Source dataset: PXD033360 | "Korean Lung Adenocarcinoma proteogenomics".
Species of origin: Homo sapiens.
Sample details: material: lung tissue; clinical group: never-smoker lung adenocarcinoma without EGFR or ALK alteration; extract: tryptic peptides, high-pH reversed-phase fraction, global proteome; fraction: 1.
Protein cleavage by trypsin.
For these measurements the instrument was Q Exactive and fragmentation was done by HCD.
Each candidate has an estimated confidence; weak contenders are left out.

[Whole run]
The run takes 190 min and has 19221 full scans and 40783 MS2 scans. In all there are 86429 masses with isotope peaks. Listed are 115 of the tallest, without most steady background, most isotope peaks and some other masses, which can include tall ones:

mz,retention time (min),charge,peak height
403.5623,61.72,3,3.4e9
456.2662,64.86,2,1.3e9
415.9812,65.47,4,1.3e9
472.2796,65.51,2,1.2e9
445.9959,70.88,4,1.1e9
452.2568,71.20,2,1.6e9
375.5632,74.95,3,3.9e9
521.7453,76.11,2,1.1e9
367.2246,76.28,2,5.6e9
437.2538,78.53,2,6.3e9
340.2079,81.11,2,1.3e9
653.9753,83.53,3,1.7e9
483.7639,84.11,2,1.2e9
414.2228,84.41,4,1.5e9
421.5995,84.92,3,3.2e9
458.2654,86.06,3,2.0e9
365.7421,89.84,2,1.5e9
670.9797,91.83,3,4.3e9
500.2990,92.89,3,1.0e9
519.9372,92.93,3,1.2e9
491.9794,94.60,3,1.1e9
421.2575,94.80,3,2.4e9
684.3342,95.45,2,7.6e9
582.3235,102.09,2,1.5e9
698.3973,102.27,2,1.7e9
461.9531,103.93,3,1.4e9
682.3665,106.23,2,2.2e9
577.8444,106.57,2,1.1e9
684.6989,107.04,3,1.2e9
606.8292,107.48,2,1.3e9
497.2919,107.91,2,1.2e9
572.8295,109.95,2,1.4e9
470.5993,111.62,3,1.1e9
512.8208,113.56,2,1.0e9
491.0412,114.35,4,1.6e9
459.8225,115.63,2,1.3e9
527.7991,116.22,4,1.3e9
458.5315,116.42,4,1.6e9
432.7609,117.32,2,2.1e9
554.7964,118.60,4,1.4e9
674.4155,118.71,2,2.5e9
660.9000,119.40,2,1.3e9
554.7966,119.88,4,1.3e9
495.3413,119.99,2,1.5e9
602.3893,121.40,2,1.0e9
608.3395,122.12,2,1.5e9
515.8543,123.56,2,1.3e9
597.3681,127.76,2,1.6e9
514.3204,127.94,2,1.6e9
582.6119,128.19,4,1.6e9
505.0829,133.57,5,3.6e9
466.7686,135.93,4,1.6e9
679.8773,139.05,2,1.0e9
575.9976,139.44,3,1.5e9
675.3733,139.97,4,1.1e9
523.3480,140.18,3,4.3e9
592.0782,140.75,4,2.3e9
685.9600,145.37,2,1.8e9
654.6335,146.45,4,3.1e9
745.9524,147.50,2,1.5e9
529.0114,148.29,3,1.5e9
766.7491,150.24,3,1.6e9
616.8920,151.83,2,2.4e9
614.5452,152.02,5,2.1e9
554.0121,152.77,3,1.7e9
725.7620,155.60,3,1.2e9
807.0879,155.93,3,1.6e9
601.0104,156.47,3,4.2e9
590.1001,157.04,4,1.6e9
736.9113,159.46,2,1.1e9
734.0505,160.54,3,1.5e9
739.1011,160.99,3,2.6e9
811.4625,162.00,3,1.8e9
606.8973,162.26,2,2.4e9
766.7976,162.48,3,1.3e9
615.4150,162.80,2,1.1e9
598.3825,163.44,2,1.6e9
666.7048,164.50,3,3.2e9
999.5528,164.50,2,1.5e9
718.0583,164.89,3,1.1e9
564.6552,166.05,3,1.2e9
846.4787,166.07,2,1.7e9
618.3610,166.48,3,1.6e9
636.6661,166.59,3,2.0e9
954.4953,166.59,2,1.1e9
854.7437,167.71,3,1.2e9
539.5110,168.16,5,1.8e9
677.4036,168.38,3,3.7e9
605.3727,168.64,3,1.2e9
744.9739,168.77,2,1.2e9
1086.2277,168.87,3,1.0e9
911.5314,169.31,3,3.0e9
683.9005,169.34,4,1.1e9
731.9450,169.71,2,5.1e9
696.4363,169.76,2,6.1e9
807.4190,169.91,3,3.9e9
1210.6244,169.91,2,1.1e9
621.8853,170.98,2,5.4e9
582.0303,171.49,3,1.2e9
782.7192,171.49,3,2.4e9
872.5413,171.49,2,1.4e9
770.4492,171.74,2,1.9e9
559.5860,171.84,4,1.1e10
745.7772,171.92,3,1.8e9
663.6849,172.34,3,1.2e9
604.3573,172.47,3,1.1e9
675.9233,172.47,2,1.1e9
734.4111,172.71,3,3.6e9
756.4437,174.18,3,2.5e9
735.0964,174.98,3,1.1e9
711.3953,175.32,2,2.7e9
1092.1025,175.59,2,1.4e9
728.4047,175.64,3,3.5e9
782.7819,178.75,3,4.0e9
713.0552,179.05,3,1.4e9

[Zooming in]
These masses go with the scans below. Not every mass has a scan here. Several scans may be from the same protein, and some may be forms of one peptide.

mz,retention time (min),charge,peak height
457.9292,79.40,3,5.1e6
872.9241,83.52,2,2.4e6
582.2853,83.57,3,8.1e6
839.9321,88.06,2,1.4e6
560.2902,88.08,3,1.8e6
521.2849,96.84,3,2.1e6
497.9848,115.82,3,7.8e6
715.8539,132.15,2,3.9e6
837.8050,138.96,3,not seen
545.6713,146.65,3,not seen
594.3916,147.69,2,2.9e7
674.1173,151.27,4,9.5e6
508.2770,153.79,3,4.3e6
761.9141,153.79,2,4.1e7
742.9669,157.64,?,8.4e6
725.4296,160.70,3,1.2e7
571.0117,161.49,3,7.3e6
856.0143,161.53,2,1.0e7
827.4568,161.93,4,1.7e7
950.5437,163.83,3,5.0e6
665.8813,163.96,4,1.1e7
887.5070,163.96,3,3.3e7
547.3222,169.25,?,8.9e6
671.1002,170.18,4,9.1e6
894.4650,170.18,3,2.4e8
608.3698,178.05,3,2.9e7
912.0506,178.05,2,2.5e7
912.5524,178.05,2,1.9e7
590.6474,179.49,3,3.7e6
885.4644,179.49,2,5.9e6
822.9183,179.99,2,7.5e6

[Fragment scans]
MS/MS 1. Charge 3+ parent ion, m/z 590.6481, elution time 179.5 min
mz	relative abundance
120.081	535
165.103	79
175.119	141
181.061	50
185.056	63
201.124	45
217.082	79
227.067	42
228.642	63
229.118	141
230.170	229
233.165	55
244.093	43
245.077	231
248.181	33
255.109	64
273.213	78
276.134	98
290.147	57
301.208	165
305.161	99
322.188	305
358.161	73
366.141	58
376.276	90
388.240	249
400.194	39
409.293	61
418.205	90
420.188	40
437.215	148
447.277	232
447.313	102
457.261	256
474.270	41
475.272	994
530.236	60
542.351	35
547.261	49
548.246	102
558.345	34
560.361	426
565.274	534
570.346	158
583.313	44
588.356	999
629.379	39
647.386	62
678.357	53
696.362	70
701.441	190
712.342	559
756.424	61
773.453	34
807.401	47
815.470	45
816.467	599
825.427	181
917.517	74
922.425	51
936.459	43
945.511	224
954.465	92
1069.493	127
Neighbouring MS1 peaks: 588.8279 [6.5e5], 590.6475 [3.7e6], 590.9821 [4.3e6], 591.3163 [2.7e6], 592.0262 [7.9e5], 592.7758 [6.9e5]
Call: (+229.16)-ASSIIDELFQDRF (0.99)
Protein: Clusterin (CLU, P10909)
Peak identities: y2 at 322.188 | y3 at 437.215 | y4 at 565.274 | y5 at 712.342 | y6 at 825.427 | y7 at 954.465 | y8 at 1069.493 | b1 at 301.208 | b2 at 388.240 | b3 at 475.272 | b4 at 588.356 | b5 at 701.441 | b6 at 816.467 | b7 at 945.511 | y2-NH3 at 305.161 | y3-NH3 at 420.188 | y4-H2O at 547.261 | y4-NH3 at 548.246 | y7-H2O at 936.459 | b3-H2O at 457.261 | b4-H2O at 570.346 | a1 at 273.213 | a3 at 447.277 | a4 at 560.361 | a7 at 917.517 | int SI at 201.124 | int DE-CO at 217.082 | int DE-H2O at 227.067 | int ID at 229.118 | int QD at 244.093 | int DE at 245.077 | int FQ at 276.134 | int IDE at 358.161 | int QDR at 400.194 | imm F at 120.081 | tag ion at 230.170

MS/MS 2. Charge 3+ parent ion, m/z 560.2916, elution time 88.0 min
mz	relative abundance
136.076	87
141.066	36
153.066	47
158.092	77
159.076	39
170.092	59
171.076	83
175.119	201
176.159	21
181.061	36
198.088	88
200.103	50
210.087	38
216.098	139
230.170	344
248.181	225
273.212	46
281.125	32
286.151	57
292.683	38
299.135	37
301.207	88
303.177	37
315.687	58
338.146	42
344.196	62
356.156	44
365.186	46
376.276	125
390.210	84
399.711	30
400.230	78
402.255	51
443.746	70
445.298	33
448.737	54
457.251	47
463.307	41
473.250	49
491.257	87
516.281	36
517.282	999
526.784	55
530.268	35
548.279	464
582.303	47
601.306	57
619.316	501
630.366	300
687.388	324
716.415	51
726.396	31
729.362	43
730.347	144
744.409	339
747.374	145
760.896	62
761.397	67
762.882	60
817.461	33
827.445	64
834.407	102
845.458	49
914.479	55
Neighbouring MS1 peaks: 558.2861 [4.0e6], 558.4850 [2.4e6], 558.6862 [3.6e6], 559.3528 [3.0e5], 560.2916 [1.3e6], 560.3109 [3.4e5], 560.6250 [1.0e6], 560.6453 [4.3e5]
Call: (+229.16)-ATDLGGTSQAGTSQR (0.99)
Protein: Zinc finger CCCH-type antiviral protein 1 (ZC3HAV1, Q7Z2W4)
Peak identities: y1 at 175.119 | y2 at 303.177 | y3 at 390.210 | y4 at 491.257 | y5 at 548.279 | y6 at 619.316 | y7 at 747.374 | y8 at 834.407 | b1 at 301.207 | b2 at 402.255 | b3 at 517.282 | b4 at 630.366 | b5 at 687.388 | b6 at 744.409 | b7 at 845.458 | y1-NH3 at 158.092 | y2-NH3 at 286.151 | y4-H2O at 473.250 | y5-H2O at 530.268 | y6-H2O at 601.306 | y7-H2O at 729.362 | y7-NH3 at 730.347 | y7-H2O++ at 365.186 | b6-H2O at 726.396 | b7-H2O at 827.445 | b8-H2O at 914.479 | a1 at 273.212 | a6 at 716.415 | a7 at 817.461 | int GT-H2O at 141.066 | int GT at 159.076 | int SQ-H2O at 198.088 | int QA at 200.103 | int SQ at 216.098 | tag ion at 230.170

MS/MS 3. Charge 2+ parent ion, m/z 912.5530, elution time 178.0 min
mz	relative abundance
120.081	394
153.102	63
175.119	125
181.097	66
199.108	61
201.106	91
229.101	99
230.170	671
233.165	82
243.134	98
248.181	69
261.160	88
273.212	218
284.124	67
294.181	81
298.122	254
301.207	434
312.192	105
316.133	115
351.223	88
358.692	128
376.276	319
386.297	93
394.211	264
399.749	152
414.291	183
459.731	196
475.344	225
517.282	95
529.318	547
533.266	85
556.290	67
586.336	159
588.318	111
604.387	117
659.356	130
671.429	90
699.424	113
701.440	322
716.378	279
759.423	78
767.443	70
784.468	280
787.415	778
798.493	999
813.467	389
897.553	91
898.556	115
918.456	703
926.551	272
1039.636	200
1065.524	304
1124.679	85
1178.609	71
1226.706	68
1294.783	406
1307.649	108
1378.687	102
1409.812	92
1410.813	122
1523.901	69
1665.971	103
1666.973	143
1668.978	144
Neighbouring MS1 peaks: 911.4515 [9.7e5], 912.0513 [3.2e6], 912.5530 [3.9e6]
Call: (+229.16)-AIDGLNLLPTLLQGR selected as M+1 (0.99)
Protein: N-acetylgalactosamine-6-sulfatase (GALNS, P34059)
Peak identities: y1 at 175.119 | y7 at 784.468 | y8 at 897.553 | y10 at 1124.679 | y12 at 1294.783 | y13 at 1409.812 | b1 at 301.207 | b2 at 414.291 | b3 at 529.318 | b4 at 586.336 | b5 at 699.424 | b6 at 813.467 | b7 at 926.551 | b8 at 1039.636 | y7-NH3 at 767.443 | a1 at 273.212 | a2 at 386.297 | a5 at 671.429 | a7 at 898.556 | int LPT-H2O at 294.181 | int LPT at 312.192 | tag ion at 230.170 | y13 isotope at 1410.813

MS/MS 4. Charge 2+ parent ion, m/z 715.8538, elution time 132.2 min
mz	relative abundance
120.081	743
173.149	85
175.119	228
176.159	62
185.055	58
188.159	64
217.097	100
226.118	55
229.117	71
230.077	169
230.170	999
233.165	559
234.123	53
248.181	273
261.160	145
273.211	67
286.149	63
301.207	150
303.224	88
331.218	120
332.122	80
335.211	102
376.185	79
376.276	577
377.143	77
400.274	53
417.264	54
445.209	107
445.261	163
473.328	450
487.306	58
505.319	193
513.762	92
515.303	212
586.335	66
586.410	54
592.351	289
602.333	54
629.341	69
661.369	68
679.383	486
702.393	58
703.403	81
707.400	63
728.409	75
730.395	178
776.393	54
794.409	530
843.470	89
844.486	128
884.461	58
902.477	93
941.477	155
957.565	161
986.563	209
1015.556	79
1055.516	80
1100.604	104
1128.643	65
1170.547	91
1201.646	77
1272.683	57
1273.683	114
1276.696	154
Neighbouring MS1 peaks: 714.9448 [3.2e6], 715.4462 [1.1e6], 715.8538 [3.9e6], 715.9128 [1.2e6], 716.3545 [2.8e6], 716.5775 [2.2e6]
Call: FLDNFDSSEK(+229.16) (0.99)
Protein: Calcyphosin (CAPS, Q13938)
Peak identities: y1 at 376.276 | y2 at 505.319 | y3 at 592.351 | y4 at 679.383 | y5 at 794.409 | y6 at 941.477 | y7 at 1055.516 | y8 at 1170.547 | b2 at 261.160 | b3 at 376.185 | y2-H2O at 487.306 | y4-H2O at 661.369 | y5-H2O at 776.393 | a2 at 233.165 | int DNF at 377.143 | imm F at 120.081 | tag ion at 230.170

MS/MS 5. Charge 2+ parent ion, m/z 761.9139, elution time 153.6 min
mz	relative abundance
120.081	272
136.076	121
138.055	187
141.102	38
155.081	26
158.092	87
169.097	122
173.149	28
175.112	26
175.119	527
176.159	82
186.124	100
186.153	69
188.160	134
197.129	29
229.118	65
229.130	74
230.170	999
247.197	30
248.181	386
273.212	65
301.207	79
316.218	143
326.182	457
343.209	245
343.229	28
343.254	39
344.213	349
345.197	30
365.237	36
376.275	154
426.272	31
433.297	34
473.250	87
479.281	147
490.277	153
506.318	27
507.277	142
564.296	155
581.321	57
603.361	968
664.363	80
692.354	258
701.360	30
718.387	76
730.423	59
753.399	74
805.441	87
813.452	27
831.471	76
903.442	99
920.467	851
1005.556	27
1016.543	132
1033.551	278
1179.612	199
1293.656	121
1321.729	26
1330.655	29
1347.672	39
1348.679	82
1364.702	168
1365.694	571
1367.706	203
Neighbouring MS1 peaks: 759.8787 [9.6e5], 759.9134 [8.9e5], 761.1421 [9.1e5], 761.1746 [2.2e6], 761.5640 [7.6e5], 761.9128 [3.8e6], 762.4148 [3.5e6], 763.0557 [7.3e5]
Call: (+229.16)-NYGQLDIFPAR (0.99)
Protein: Mucin-1 (MUC1, P15941)
Peak identities: y1 at 175.119 | y3 at 343.209 | y4 at 490.277 | y5 at 603.361 | y6 at 718.387 | y7 at 831.471 | y9 at 1016.543 | y10 at 1179.612 | b1 at 344.213 | b2 at 507.277 | b3 at 564.296 | b4 at 692.354 | b5 at 805.441 | b6 at 920.467 | b7 at 1033.551 | y1-NH3 at 158.092 | y2-NH3 at 229.130 | y3-NH3 at 326.182 | y4-NH3 at 473.250 | y6-NH3 at 701.360 | b6-NH3 at 903.442 | a1 at 316.218 | a2 at 479.281 | a4 at 664.363 | a7 at 1005.556 | precursor-NH3++ at 753.399 | int PA-CO at 141.102 | int PA at 169.097 | int LD at 229.118 | imm F at 120.081 | imm Y at 136.076 | tag ion at 230.170

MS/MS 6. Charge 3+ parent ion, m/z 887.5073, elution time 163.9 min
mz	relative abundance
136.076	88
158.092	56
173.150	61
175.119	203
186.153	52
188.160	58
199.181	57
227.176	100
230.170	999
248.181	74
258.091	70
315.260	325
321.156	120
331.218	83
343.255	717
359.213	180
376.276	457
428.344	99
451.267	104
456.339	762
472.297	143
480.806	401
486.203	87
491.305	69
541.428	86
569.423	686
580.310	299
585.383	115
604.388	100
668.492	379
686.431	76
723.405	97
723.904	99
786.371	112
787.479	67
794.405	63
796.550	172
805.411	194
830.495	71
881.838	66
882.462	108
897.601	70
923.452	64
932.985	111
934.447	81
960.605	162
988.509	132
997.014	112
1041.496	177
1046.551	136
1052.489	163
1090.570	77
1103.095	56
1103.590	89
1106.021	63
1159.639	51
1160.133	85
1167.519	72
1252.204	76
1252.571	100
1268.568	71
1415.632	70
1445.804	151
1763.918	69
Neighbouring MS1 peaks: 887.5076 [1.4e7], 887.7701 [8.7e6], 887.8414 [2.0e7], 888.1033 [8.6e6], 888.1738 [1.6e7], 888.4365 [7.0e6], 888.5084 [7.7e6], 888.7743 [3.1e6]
Call: (+229.16)-LLLVQTGSSSPC(+57.02)LDLSRLDK(+229.16) (0.99)
Protein: 4'-phosphopantetheine phosphatase (PANK4, Q9NVE7)
Peak identities: y1 at 376.276 | y2 at 491.305 | y3 at 604.388 | y6 at 960.605 | y6++ at 480.806 | y10 at 1445.804 | y10++ at 723.405 | y14 at 1763.918 | y14++ at 882.462 | y15++ at 932.985 | y16++ at 997.014 | y17++ at 1046.551 | y18++ at 1103.095 | y19++ at 1159.639 | b1 at 343.255 | b2 at 456.339 | b3 at 569.423 | b4 at 668.492 | b5 at 796.550 | b6 at 897.601 | y5-NH3 at 830.495 | y6-NH3++ at 472.297 | y16-NH3++ at 988.509 | a1 at 315.260 | a2 at 428.344 | a3 at 541.428 | precursor-NH3+++ at 881.838 | int LL-CO at 199.181 | int LL at 227.176 | int PC(+57.02) at 258.091 | int PC(+57.02)LD at 486.203 | tag ion at 230.170 | y10++ isotope at 723.904 | y18++ isotope at 1103.590 | y19++ isotope at 1160.133

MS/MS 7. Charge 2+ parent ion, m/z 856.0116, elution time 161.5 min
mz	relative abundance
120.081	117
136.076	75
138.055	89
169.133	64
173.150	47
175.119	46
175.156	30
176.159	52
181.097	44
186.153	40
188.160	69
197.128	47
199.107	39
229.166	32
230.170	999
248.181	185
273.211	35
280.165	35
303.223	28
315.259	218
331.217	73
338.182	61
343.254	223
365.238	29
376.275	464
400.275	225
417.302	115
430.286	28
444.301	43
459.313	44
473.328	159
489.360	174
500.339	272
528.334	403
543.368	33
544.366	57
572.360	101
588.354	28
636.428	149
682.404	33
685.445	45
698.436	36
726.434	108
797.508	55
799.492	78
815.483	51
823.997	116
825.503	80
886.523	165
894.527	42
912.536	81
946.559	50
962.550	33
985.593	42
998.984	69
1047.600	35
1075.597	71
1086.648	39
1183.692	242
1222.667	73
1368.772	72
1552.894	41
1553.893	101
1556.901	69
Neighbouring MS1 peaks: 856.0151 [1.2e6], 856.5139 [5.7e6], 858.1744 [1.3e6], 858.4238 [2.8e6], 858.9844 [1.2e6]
Call: (+229.16)-IGQPTVSYFLK(+229.16) (0.99)
Protein: Large ribosomal subunit protein uL11m (MRPL11, Q9Y3B7)
Peak identities: y1 at 376.275 | y2 at 489.360 | y3 at 636.428 | y4 at 799.492 | y5 at 886.523 | y6 at 985.593 | y7 at 1086.648 | y8 at 1183.692 | y10 at 1368.772 | b1 at 343.254 | b2 at 400.275 | b3 at 528.334 | b5 at 726.434 | b6 at 825.503 | b7 at 912.536 | b8 at 1075.597 | b9 at 1222.667 | b7-H2O at 894.527 | a1 at 315.259 | a3 at 500.339 | a5 at 698.436 | a6 at 797.508 | a8 at 1047.600 | int PT-H2O at 181.097 | int PT at 199.107 | imm F at 120.081 | imm Y at 136.076 | tag ion at 230.170

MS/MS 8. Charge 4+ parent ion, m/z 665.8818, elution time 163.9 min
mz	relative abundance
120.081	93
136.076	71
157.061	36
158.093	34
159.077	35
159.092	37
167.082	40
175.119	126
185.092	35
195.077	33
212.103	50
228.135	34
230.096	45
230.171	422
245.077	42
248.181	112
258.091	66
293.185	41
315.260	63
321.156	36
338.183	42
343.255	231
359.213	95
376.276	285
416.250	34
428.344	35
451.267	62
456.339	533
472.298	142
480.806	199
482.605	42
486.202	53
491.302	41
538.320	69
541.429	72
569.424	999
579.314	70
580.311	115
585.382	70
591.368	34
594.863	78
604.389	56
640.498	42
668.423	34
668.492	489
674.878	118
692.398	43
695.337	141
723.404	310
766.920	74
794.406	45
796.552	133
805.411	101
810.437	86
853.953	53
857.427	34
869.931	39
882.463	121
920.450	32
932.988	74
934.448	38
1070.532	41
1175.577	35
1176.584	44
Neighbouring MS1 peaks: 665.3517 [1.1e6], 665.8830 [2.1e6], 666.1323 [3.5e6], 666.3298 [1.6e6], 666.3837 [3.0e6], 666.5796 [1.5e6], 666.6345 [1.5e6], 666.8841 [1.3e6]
Same neutral mass as scan 6, in a different charge state and at about the same time. The peaks in common include scan 6's b5, y1, y2, y3, y6++, y10++, y14++ and y15++.
Call: (+229.16)-LLLVQTGSSSPC(+57.02)LDLSRLDK(+229.16) (0.99)
Protein: 4'-phosphopantetheine phosphatase (PANK4, Q9NVE7)
Peak identities: y1 at 376.276 | y2 at 491.302 | y3 at 604.389 | y6++ at 480.806 | y7++ at 538.320 | y7+++ at 359.213 | y8++ at 594.863 | y9++ at 674.878 | y10++ at 723.404 | y10+++ at 482.605 | y11++ at 766.920 | y12++ at 810.437 | y13++ at 853.953 | y14++ at 882.463 | y15++ at 932.988 | b1 at 343.255 | b2 at 456.339 | b3 at 569.424 | b4 at 668.492 | b5 at 796.552 | y6-NH3++ at 472.298 | a1 at 315.260 | a2 at 428.344 | a3 at 541.429 | a4 at 640.498 | int TG at 159.077 | int SP-H2O at 167.082 | int SP at 185.092 | int VQ at 228.135 | int PC(+57.02)-CO at 230.096 | int PC(+57.02) at 258.091 | int PC(+57.02)LD at 486.202 | tag ion at 230.171

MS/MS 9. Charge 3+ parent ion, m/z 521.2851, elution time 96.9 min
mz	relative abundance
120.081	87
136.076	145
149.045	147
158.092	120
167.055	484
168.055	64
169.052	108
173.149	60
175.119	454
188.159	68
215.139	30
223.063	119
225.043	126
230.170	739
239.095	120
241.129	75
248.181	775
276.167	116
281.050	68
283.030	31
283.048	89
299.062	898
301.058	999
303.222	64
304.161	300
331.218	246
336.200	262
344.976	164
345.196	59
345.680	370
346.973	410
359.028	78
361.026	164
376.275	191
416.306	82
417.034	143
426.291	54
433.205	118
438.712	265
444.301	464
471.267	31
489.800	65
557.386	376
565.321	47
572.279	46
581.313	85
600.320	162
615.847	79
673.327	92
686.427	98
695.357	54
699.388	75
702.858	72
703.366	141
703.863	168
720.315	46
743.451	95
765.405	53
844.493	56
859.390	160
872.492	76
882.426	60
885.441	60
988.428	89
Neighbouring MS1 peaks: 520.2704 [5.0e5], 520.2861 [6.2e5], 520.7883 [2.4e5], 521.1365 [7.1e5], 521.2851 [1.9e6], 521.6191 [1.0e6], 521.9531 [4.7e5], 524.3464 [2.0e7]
Call: (+229.16)-TLLEGETREER (0.99)
Protein: Plastin-3 (PLS3, P13797)
Peak identities: y1 at 175.119 | y2 at 304.161 | y3 at 433.205 | y5++ at 345.680 | y7++ at 438.712 | b1 at 331.218 | b2 at 444.301 | b3 at 557.386 | b4 at 686.427 | b5 at 743.451 | b6 at 872.492 | b8++ at 565.321 | y1-NH3 at 158.092 | y4-NH3 at 572.279 | y5-NH3 at 673.327 | y7-NH3 at 859.390 | y8-NH3 at 988.428 | b2-H2O at 426.291 | a1 at 303.222 | a2 at 416.306 | a6 at 844.493 | tag ion at 230.170

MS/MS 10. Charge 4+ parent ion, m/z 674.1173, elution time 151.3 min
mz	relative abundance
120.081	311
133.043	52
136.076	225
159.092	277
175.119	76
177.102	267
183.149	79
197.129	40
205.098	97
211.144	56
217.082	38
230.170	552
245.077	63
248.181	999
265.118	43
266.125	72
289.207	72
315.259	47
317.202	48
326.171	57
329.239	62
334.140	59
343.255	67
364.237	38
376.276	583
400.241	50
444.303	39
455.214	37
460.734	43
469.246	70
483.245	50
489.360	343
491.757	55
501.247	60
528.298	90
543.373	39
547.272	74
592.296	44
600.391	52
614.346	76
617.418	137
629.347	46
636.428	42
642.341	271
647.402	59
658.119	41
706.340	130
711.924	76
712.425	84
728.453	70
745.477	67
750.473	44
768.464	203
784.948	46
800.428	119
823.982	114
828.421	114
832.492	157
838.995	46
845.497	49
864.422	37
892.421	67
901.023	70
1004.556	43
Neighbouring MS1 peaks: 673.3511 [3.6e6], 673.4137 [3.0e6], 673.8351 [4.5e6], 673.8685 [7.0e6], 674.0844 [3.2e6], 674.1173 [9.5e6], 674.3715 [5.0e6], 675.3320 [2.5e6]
Call: none found

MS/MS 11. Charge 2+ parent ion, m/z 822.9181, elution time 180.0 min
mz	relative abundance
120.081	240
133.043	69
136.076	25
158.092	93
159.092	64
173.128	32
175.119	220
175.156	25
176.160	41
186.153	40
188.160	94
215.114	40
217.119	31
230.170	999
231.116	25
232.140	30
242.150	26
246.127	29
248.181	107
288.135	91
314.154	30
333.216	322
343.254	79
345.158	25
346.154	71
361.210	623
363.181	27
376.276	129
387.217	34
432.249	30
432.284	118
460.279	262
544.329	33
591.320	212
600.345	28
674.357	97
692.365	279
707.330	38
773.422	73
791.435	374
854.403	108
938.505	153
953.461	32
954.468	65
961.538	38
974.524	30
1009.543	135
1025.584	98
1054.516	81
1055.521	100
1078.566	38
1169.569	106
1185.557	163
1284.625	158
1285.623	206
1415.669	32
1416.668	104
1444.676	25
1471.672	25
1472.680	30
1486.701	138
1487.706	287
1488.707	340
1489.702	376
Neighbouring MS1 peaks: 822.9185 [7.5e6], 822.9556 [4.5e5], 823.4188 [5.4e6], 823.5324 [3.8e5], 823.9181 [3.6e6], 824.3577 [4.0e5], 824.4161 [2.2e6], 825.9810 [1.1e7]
Call: (+229.16)-MVMTVFAC(+57.02)LMGR (0.99)
Protein: Plastin-3 (PLS3, P13797)
Peak identities: y1 at 175.119 | y2 at 232.140 | y3 at 363.181 | y6 at 707.330 | y7 at 854.403 | y8 at 953.461 | y9 at 1054.516 | y10 at 1185.557 | y11 at 1284.625 | b1 at 361.210 | b2 at 460.279 | b3 at 591.320 | b4 at 692.365 | b5 at 791.435 | b6 at 938.505 | b7 at 1009.543 | b8 at 1169.569 | y1-NH3 at 158.092 | y2-NH3 at 215.114 | y3-NH3 at 346.154 | b4-H2O at 674.357 | b5-H2O at 773.422 | a1 at 333.216 | a2 at 432.284 | int VM at 231.116 | int AC(+57.02)L at 345.158 | imm F at 120.081 | imm C(cam) at 133.043 | tag ion at 230.170 | y9 isotope at 1055.521 | y11 isotope at 1285.623

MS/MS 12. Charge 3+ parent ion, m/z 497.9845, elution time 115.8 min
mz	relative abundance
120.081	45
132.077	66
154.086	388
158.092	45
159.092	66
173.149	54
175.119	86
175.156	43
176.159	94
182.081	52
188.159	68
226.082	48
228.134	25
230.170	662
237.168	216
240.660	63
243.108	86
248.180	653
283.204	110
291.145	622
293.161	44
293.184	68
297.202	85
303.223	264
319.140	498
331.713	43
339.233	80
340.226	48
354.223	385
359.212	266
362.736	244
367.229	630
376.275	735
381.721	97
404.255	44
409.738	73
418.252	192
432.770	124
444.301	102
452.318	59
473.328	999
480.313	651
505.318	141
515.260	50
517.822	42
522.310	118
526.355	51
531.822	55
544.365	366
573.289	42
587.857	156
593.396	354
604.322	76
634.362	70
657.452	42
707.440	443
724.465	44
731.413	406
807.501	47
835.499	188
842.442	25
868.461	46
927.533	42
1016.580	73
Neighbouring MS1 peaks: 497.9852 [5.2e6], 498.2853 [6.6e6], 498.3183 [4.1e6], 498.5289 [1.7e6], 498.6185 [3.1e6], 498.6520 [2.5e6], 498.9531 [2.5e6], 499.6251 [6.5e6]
Call: (+229.16)-HLLNQIAPK(+229.16) (0.99)
Protein: Plastin-3 (PLS3, P13797) (or a close relative)
Peak identities: y1 at 376.275 | y2 at 473.328 | y2++ at 237.168 | y3 at 544.365 | y4 at 657.452 | b1 at 367.229 | b2 at 480.313 | b2++ at 240.660 | b3 at 593.396 | b3++ at 297.202 | b4 at 707.440 | b4++ at 354.223 | b5 at 835.499 | b5++ at 418.252 | y3-H2O at 526.355 | b5-NH3++ at 409.738 | a1 at 339.233 | a2 at 452.318 | a5 at 807.501 | int LN at 228.134 | int NQ at 243.108 | tag ion at 230.170

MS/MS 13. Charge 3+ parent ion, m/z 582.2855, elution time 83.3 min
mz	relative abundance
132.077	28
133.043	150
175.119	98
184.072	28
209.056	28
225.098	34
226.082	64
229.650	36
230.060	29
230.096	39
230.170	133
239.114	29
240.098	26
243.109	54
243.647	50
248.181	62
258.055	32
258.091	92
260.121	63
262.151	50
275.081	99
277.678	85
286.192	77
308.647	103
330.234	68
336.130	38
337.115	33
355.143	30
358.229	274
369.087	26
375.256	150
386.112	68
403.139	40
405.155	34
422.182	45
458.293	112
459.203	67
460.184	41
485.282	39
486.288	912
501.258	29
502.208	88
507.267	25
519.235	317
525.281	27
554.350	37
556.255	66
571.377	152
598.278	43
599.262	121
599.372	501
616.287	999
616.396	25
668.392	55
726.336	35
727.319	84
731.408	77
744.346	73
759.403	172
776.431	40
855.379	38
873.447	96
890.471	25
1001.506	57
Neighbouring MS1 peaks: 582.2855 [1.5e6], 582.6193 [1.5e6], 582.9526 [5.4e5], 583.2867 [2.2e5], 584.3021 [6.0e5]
Call: (+229.16)-QQIC(+57.02)NQQPPC(+57.02)SR (0.99)
Protein: Zinc finger CCCH-type antiviral protein 1 (ZC3HAV1, Q7Z2W4)
Peak identities: y1 at 175.119 | y2 at 262.151 | y3 at 422.182 | y4 at 519.235 | y4++ at 260.121 | y5 at 616.287 | y5++ at 308.647 | y6 at 744.346 | b1 at 358.229 | b2 at 486.288 | b3 at 599.372 | b4 at 759.403 | b5 at 873.447 | b6 at 1001.506 | y3-NH3 at 405.155 | y4-NH3 at 502.208 | y5-H2O at 598.278 | y5-NH3 at 599.262 | y6-H2O at 726.336 | y6-NH3 at 727.319 | y7-NH3 at 855.379 | a1 at 330.234 | a2 at 458.293 | a3 at 571.377 | a4 at 731.408 | int PC(+57.02)-CO at 230.096 | int NQ at 243.109 | int PC(+57.02) at 258.091 | int C(+57.02)N at 275.081 | int PPC(+57.02) at 355.143 | int C(+57.02)NQ at 403.139 | imm C(cam) at 133.043 | tag ion at 230.170

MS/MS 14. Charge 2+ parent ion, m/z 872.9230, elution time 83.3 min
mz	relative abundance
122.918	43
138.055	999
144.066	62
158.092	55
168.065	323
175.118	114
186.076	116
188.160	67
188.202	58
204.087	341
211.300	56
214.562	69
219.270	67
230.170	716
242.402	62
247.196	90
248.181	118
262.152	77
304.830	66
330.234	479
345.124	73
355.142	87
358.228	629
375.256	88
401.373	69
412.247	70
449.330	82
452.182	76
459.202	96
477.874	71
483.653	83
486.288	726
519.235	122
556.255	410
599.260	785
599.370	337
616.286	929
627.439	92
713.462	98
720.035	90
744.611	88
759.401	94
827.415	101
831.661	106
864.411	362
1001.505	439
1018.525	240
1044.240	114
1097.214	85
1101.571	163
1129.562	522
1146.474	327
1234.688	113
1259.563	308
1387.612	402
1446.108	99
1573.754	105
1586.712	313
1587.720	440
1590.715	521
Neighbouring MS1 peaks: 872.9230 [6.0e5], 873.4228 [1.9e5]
The same neutral mass as scan 13, at another charge and at about the same time. The peaks in common include that scan's b2, b3, b4, b6, y1, y2, y4 and y5.
Call: (+229.16)-QQIC(+57.02)NQQPPC(+57.02)SR (0.99)
Protein: Zinc finger CCCH-type antiviral protein 1 (ZC3HAV1, Q7Z2W4)
Peak identities: y1 at 175.118 | y2 at 262.152 | y4 at 519.235 | y5 at 616.286 | y9 at 1146.474 | y10 at 1259.563 | y11 at 1387.612 | b1 at 358.228 | b2 at 486.288 | b3 at 599.370 | b4 at 759.401 | b6 at 1001.505 | b7 at 1129.562 | y1-NH3 at 158.092 | y5-NH3 at 599.260 | a1 at 330.234 | a7 at 1101.571 | precursor-NH3++ at 864.411 | int PC(+57.02)S at 345.124 | int PPC(+57.02) at 355.142 | tag ion at 230.170

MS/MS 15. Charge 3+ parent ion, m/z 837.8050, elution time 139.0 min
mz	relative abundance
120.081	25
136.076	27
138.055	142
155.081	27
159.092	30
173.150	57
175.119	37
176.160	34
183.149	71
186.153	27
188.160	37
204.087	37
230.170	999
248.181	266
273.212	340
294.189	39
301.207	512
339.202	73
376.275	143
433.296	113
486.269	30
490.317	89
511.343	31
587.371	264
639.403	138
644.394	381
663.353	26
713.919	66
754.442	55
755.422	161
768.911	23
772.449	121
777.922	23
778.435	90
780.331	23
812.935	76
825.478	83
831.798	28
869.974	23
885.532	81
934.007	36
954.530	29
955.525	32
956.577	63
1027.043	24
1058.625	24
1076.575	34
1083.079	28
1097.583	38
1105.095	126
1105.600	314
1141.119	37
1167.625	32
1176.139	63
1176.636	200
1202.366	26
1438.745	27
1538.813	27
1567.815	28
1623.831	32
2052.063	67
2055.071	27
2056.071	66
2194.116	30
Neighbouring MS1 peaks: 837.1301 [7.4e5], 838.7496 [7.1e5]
Call: (+229.16)-APIQWEERNVTAIQGPGGK(+229.16) selected as M+2 (0.99)
Protein: Isocitrate dehydrogenase [NAD] subunit alpha, mitochondrial (IDH3A, P50213)
Peak identities: y1 at 376.275 | y2 at 433.296 | y3 at 490.317 | y4 at 587.371 | y4++ at 294.189 | y5 at 644.394 | y6 at 772.449 | y7 at 885.532 | y8 at 956.577 | y12++ at 713.919 | y13++ at 778.435 | y18++ at 1105.095 | b1 at 301.207 | b3 at 511.343 | b4 at 639.403 | b5 at 825.478 | b6 at 954.530 | b12++ at 812.935 | y6-NH3 at 755.422 | b11-NH3++ at 768.911 | a1 at 273.212 | int GP at 155.081 | int PIQ at 339.202 | imm W at 159.092 | tag ion at 230.170 | b6 isotope at 955.525 | y18++ isotope at 1105.600

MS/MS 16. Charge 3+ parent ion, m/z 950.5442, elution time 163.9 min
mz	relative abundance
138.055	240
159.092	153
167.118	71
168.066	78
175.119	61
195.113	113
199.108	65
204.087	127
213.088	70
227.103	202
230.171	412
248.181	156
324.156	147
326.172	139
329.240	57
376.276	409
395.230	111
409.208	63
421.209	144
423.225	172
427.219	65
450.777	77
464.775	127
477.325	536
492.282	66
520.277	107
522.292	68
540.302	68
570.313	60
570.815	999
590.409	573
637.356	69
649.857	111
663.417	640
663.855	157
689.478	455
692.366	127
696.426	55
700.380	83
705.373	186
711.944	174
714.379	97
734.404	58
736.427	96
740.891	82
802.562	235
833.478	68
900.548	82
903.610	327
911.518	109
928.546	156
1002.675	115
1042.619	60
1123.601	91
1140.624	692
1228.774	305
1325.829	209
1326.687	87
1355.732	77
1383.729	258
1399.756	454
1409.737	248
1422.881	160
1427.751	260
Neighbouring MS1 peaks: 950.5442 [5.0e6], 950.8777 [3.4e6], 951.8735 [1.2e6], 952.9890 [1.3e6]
Call: (+229.16)-VREVSQPDWTPPPEVTLVLTK(+229.16) (0.99)
Protein: Protein disulfide-isomerase A4 (PDIA4, P13667)
Peak identities: y1 at 376.276 | y2 at 477.325 | y3 at 590.409 | y4 at 689.478 | y5 at 802.562 | y6 at 903.610 | y7 at 1002.675 | y9 at 1228.774 | y10 at 1325.829 | y10++ at 663.417 | y11 at 1422.881 | y11++ at 711.944 | b1 at 329.240 | b6 at 928.546 | b6++ at 464.775 | b8 at 1140.624 | b8++ at 570.815 | b9++ at 663.855 | b10 at 1427.751 | b10++ at 714.379 | b4-NH3 at 696.426 | b6-NH3 at 911.518 | b8-NH3 at 1123.601 | b10-H2O at 1409.737 | b10-H2O++ at 705.373 | a6 at 900.548 | a10 at 1399.756 | int PP-CO at 167.118 | int PP at 195.113 | int TP at 199.108 | int PD at 213.088 | int PE at 227.103 | int PPE at 324.156 | int PEV at 326.172 | int PPPE at 421.209 | int PPEV at 423.225 | int PEVT at 427.219 | int PPPEV at 520.277 | int PEVTL at 540.302 | int PPEVTL at 637.356 | imm W at 159.092 | tag ion at 230.171

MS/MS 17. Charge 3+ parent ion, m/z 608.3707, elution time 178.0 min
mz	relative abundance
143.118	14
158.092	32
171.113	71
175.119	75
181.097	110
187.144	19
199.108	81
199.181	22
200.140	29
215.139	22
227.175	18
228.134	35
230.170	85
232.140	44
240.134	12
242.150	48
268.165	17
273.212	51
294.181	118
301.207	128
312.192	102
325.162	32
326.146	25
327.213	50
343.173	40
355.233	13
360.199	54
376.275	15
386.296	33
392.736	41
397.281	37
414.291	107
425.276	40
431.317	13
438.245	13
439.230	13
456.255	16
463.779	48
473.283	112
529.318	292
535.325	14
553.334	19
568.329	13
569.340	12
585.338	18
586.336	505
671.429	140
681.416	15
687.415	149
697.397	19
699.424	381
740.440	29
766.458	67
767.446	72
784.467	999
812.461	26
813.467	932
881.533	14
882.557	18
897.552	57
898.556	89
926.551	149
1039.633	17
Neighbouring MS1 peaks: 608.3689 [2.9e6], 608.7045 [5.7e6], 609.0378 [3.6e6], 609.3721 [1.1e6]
Call: (+229.16)-AIDGLNLLPTLLQGR (0.99)
Protein: N-acetylgalactosamine-6-sulfatase (GALNS, P34059)
Peak identities: y1 at 175.119 | y2 at 232.140 | y3 at 360.199 | y4 at 473.283 | y6 at 687.415 | y7 at 784.467 | y7++ at 392.736 | y8 at 897.552 | b1 at 301.207 | b2 at 414.291 | b3 at 529.318 | b4 at 586.336 | b5 at 699.424 | b6 at 813.467 | b7 at 926.551 | b8 at 1039.633 | y1-NH3 at 158.092 | y3-NH3 at 343.173 | y4-NH3 at 456.255 | y5-NH3 at 569.340 | y7-H2O at 766.458 | y7-NH3 at 767.446 | b4-H2O at 568.329 | b5-H2O at 681.416 | a1 at 273.212 | a2 at 386.296 | a5 at 671.429 | a7 at 898.556 | int GL-CO at 143.118 | int GL at 171.113 | int PT-H2O at 181.097 | int TL-CO at 187.144 | int PT at 199.108 | int LL-CO at 199.181 | int LN-CO at 200.140 | int TL at 215.139 | int LL at 227.175 | int LN at 228.134 | int LQ at 242.150 | int LPT-H2O at 294.181 | int LPT at 312.192 | int LLQ at 355.233 | int LLPT at 425.276 | int PTLLQ at 553.334 | tag ion at 230.170

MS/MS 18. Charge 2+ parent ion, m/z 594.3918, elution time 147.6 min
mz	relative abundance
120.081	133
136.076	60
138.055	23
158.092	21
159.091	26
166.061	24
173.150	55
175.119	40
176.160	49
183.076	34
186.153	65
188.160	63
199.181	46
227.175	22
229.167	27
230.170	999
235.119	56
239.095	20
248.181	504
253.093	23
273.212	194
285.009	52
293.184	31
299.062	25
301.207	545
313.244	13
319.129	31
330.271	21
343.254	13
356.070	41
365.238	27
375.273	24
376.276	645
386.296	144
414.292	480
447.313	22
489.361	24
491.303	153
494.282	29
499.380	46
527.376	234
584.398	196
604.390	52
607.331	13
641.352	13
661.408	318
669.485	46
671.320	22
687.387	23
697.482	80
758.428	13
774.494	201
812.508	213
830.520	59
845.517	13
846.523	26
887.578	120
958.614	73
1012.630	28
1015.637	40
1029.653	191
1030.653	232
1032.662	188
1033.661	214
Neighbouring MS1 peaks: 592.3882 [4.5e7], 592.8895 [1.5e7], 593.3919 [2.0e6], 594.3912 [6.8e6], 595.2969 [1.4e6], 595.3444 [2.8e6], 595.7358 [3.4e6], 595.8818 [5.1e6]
Call: (+229.16)-ALLGLDK(+229.16) (0.99)
Protein: Rab11 family-interacting protein 1 (RAB11FIP1, Q6WKZ4)
Peak identities: y1 at 376.276 | y2 at 491.303 | y3 at 604.390 | y4 at 661.408 | y5 at 774.494 | y6 at 887.578 | b1 at 301.207 | b2 at 414.292 | b3 at 527.376 | b4 at 584.398 | b5 at 697.482 | b6 at 812.508 | a1 at 273.212 | a2 at 386.296 | a3 at 499.380 | a5 at 669.485 | int LL-CO at 199.181 | int LL at 227.175 | tag ion at 230.170

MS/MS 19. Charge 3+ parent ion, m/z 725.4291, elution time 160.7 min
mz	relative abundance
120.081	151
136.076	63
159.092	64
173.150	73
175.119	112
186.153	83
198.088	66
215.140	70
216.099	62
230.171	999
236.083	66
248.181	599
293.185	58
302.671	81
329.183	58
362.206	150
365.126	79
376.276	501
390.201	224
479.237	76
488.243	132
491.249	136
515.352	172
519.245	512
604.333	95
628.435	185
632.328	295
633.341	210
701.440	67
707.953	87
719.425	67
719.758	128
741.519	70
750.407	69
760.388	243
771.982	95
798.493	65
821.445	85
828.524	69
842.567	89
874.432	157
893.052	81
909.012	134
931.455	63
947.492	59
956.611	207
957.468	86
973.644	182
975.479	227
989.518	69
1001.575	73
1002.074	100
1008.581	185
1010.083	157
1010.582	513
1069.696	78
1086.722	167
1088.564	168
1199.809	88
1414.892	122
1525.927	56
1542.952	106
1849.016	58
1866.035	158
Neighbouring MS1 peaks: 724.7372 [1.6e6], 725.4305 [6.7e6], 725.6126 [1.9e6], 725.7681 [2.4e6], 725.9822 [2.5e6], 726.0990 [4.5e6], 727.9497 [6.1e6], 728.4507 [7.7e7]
Call: (+229.16)-C(+57.02)EIQNTLINTLIRK(+229.16) (0.99)
Protein: Short/branched chain specific acyl-CoA dehydrogenase, mitochondrial (ACADSB, P45954)
Peak identities: y1 at 376.276 | y6 at 973.644 | y7 at 1086.722 | y8 at 1199.809 | y10 at 1414.892 | y10++ at 707.953 | y11 at 1542.952 | y11++ at 771.982 | y12++ at 828.524 | y13++ at 893.052 | b1 at 390.201 | b2 at 519.245 | b3 at 632.328 | b4 at 760.388 | b5 at 874.432 | b6 at 975.479 | b7 at 1088.564 | y2-NH3 at 515.352 | y3-NH3 at 628.435 | y4-NH3 at 741.519 | y5-NH3 at 842.567 | y6-NH3 at 956.611 | y7-NH3 at 1069.696 | y11-NH3 at 1525.927 | b6-H2O at 957.468 | a1 at 362.206 | a2 at 491.249 | a3 at 604.333 | precursor-H2O+++ at 719.425 | precursor-NH3+++ at 719.758 | int NT-H2O at 198.088 | int TL at 215.140 | int NT at 216.099 | int NTL at 329.183 | tag ion at 230.171

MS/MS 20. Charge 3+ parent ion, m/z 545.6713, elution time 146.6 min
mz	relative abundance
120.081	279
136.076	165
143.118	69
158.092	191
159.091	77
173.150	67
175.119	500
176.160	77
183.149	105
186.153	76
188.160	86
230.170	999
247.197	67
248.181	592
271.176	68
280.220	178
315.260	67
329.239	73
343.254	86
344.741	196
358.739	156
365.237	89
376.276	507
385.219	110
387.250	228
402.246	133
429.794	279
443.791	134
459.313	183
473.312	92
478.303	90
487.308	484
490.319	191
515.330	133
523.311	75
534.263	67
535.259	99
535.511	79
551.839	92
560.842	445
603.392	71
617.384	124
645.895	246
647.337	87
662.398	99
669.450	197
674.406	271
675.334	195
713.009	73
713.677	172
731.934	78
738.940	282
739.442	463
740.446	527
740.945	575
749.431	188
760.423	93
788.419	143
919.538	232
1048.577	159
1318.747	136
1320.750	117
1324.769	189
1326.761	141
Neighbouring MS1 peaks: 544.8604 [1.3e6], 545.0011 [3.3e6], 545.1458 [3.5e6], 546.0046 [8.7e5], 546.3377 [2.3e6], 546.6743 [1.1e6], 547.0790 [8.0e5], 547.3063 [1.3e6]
Call: (+229.16)-K(+229.16)EGLSFLGGLR (0.99)
Protein: Rab11 family-interacting protein 1 (RAB11FIP1, Q6WKZ4)
Peak identities: y1 at 175.119 | y4 at 402.246 | y5 at 515.330 | y6 at 662.398 | y7 at 749.431 | y9 at 919.538 | y10 at 1048.577 | b2++ at 358.739 | b3++ at 387.250 | b4++ at 443.791 | b5++ at 487.308 | b6++ at 560.842 | b7++ at 617.384 | b8++ at 645.895 | b9++ at 674.406 | y1-NH3 at 158.092 | y2-NH3 at 271.176 | y4-NH3 at 385.219 | b5-H2O++ at 478.303 | b6-H2O++ at 551.839 | imm F at 120.081 | tag ion at 230.170

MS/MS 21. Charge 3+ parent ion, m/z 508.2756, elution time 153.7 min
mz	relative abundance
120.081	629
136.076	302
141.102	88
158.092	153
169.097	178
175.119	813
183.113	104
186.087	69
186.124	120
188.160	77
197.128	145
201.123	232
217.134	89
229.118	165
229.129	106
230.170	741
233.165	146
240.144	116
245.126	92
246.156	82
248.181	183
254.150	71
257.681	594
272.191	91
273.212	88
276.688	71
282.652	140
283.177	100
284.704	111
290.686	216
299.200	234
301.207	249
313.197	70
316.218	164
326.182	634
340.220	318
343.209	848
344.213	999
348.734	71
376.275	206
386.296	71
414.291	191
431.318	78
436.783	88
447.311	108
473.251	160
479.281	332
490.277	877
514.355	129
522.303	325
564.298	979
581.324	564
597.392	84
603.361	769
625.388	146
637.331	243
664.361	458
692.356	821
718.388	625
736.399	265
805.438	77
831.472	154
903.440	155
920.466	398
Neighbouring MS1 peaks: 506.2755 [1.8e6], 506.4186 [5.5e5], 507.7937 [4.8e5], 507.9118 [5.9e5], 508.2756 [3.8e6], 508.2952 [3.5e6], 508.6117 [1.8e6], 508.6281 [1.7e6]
Same neutral mass as scan 5, at another charge and at about the same time. Recurring here: that scan's b5, b6, y1, y3, y4, y5, y6 and y7.
Call: (+229.16)-NYGQLDIFPAR (0.90)
Protein: Mucin-1 (MUC1, P15941)
Peak identities: y1 at 175.119 | y2 at 246.156 | y3 at 343.209 | y4 at 490.277 | y5 at 603.361 | y6 at 718.388 | y7 at 831.472 | b1 at 344.213 | b3 at 564.298 | b4 at 692.356 | b5 at 805.438 | b6 at 920.466 | y1-NH3 at 158.092 | y2-NH3 at 229.129 | y3-NH3 at 326.182 | y4-NH3 at 473.251 | b6-NH3 at 903.440 | a1 at 316.218 | a2 at 479.281 | a4 at 664.361 | int PA-CO at 141.102 | int PA at 169.097 | int GQ at 186.087 | int LD-CO at 201.123 | int FP-CO at 217.134 | int LD at 229.118 | int FP at 245.126 | imm F at 120.081 | imm Y at 136.076 | tag ion at 230.170

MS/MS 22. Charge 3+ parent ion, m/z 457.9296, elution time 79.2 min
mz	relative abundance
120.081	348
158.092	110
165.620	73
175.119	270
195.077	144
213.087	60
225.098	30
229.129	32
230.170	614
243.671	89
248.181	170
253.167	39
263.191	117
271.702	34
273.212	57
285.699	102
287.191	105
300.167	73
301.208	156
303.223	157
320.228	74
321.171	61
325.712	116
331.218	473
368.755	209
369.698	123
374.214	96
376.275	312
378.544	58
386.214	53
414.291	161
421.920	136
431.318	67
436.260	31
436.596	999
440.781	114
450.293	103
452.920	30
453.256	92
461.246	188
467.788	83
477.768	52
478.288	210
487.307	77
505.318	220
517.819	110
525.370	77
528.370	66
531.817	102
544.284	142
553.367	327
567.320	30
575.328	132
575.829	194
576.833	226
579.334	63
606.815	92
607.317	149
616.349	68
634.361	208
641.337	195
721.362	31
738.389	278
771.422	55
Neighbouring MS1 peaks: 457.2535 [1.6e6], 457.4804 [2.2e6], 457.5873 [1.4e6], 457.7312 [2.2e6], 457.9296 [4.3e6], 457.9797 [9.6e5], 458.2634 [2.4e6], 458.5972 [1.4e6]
Call: (+229.16)-ALRPPM(+15.99)SQAR (0.99)
Protein: Calcyphosin (CAPS, Q13938)
Peak identities: y1 at 175.119 | y3 at 374.214 | y4 at 461.246 | b1 at 301.208 | b2 at 414.291 | b3++ at 285.699 | y1-NH3 at 158.092 | y2-NH3 at 229.129 | y5-CH4SO at 544.284 | y6-CH4SO at 641.337 | y7-CH4SO at 738.389 | b3-NH3 at 553.367 | b4-NH3++ at 325.712 | a1 at 273.212 | precursor-CH4SO+++ at 436.596 | tag ion at 230.170

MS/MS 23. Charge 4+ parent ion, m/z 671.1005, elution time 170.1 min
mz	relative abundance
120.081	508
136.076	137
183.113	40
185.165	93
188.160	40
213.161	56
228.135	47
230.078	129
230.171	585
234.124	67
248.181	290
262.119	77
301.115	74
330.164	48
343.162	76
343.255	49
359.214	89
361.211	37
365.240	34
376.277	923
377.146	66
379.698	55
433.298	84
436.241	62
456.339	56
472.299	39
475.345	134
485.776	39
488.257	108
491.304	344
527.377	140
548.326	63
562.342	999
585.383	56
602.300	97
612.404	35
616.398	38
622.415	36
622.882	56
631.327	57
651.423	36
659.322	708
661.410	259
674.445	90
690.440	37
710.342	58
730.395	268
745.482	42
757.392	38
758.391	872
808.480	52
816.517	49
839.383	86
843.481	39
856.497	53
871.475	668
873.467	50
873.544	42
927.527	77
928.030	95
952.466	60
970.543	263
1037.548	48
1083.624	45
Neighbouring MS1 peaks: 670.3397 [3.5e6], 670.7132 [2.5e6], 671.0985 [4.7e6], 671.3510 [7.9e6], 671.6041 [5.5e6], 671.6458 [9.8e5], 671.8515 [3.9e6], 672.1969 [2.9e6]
Call: (+229.16)-EENGVLVLNDANFDNFVADK(+229.16) (0.99)
Protein: Protein disulfide-isomerase A4 (PDIA4, P13667)
Peak identities: y1 at 376.277 | y2 at 491.304 | y3 at 562.342 | y4 at 661.410 | y5 at 808.480 | y7 at 1037.548 | b1 at 359.214 | b2 at 488.257 | b3 at 602.300 | b4 at 659.322 | b5 at 758.391 | b6 at 871.475 | b7 at 970.543 | b8 at 1083.624 | a4 at 631.327 | a5 at 730.395 | a6 at 843.481 | int VL-CO at 185.165 | int VL at 213.161 | int LN at 228.135 | int ND at 230.078 | int NF-CO at 234.124 | int NF at 262.119 | int ENG at 301.115 | int LND at 343.162 | int NFD at 377.146 | imm F at 120.081 | tag ion at 230.171

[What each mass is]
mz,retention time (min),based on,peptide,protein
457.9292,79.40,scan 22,(+229.16)-ALRPPM(+15.99)SQAR,CAPS
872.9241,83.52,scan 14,(+229.16)-QQIC(+57.02)NQQPPC(+57.02)SR,ZC3HAV1
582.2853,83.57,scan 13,(+229.16)-QQIC(+57.02)NQQPPC(+57.02)SR,ZC3HAV1
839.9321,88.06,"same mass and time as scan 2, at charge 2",(+229.16)-ATDLGGTSQAGTSQR,ZC3HAV1
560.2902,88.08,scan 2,(+229.16)-ATDLGGTSQAGTSQR,ZC3HAV1
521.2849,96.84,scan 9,(+229.16)-TLLEGETREER,PLS3
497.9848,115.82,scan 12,(+229.16)-HLLNQIAPK(+229.16),PLS3 (or a close relative)
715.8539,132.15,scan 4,FLDNFDSSEK(+229.16),CAPS
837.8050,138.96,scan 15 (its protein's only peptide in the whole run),(+229.16)-APIQWEERNVTAIQGPGGK(+229.16) selected as M+2,IDH3A (rests on one peptide)
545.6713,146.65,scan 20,(+229.16)-K(+229.16)EGLSFLGGLR,RAB11FIP1
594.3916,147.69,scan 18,(+229.16)-ALLGLDK(+229.16),RAB11FIP1
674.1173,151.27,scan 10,not assigned,-
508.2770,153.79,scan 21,(+229.16)-NYGQLDIFPAR,MUC1
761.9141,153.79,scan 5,(+229.16)-NYGQLDIFPAR,MUC1
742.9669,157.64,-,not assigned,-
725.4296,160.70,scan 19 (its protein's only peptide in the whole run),(+229.16)-C(+57.02)EIQNTLINTLIRK(+229.16),ACADSB (rests on one peptide)
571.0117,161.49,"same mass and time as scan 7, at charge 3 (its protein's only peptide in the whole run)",(+229.16)-IGQPTVSYFLK(+229.16),MRPL11 (rests on one peptide)
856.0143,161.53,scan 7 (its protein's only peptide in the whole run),(+229.16)-IGQPTVSYFLK(+229.16),MRPL11 (rests on one peptide)
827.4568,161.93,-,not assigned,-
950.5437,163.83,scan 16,(+229.16)-VREVSQPDWTPPPEVTLVLTK(+229.16),PDIA4
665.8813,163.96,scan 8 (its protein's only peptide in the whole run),(+229.16)-LLLVQTGSSSPC(+57.02)LDLSRLDK(+229.16),PANK4 (rests on one peptide)
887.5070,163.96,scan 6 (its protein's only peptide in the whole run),(+229.16)-LLLVQTGSSSPC(+57.02)LDLSRLDK(+229.16),PANK4 (rests on one peptide)
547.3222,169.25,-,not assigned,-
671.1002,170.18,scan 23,(+229.16)-EENGVLVLNDANFDNFVADK(+229.16),PDIA4
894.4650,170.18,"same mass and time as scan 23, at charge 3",(+229.16)-EENGVLVLNDANFDNFVADK(+229.16),PDIA4
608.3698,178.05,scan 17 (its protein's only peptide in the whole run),(+229.16)-AIDGLNLLPTLLQGR,GALNS (rests on one peptide)
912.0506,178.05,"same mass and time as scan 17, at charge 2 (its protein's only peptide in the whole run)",(+229.16)-AIDGLNLLPTLLQGR,GALNS (rests on one peptide)
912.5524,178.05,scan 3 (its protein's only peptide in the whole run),(+229.16)-AIDGLNLLPTLLQGR selected as M+1,GALNS (rests on one peptide)
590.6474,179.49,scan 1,(+229.16)-ASSIIDELFQDRF,CLU
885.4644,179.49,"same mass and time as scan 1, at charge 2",(+229.16)-ASSIIDELFQDRF,CLU
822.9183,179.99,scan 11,(+229.16)-MVMTVFAC(+57.02)LMGR,PLS3

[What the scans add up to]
- Scans 2, 13 and 14: 2 peptides of Zinc finger CCCH-type antiviral protein 1 (ZC3HAV1, Q7Z2W4). These scans cover residues 159-170 and 315-329 of its 902 residues.
- Scans 4 and 22: 2 peptides of Calcyphosin (CAPS, Q13938). These scans cover residues 171-180 and 230-239 of its 275 residues.
- Scans 9, 11 and 12: 3 peptides of Plastin-3 (PLS3, P13797). These scans cover residues 304-312, 391-401 and 614-625 of its 630 residues. 1 of the peptides could also come from a close relative.
- Scans 16 and 23: 2 peptides of Protein disulfide-isomerase A4 (PDIA4, P13667). These scans cover residues 60-79 and 164-184 of its 645 residues.
- Scans 18 and 20: 2 peptides of Rab11 family-interacting protein 1 (RAB11FIP1, Q6WKZ4). These scans cover residues 96-102 and 296-306 of its 1283 residues.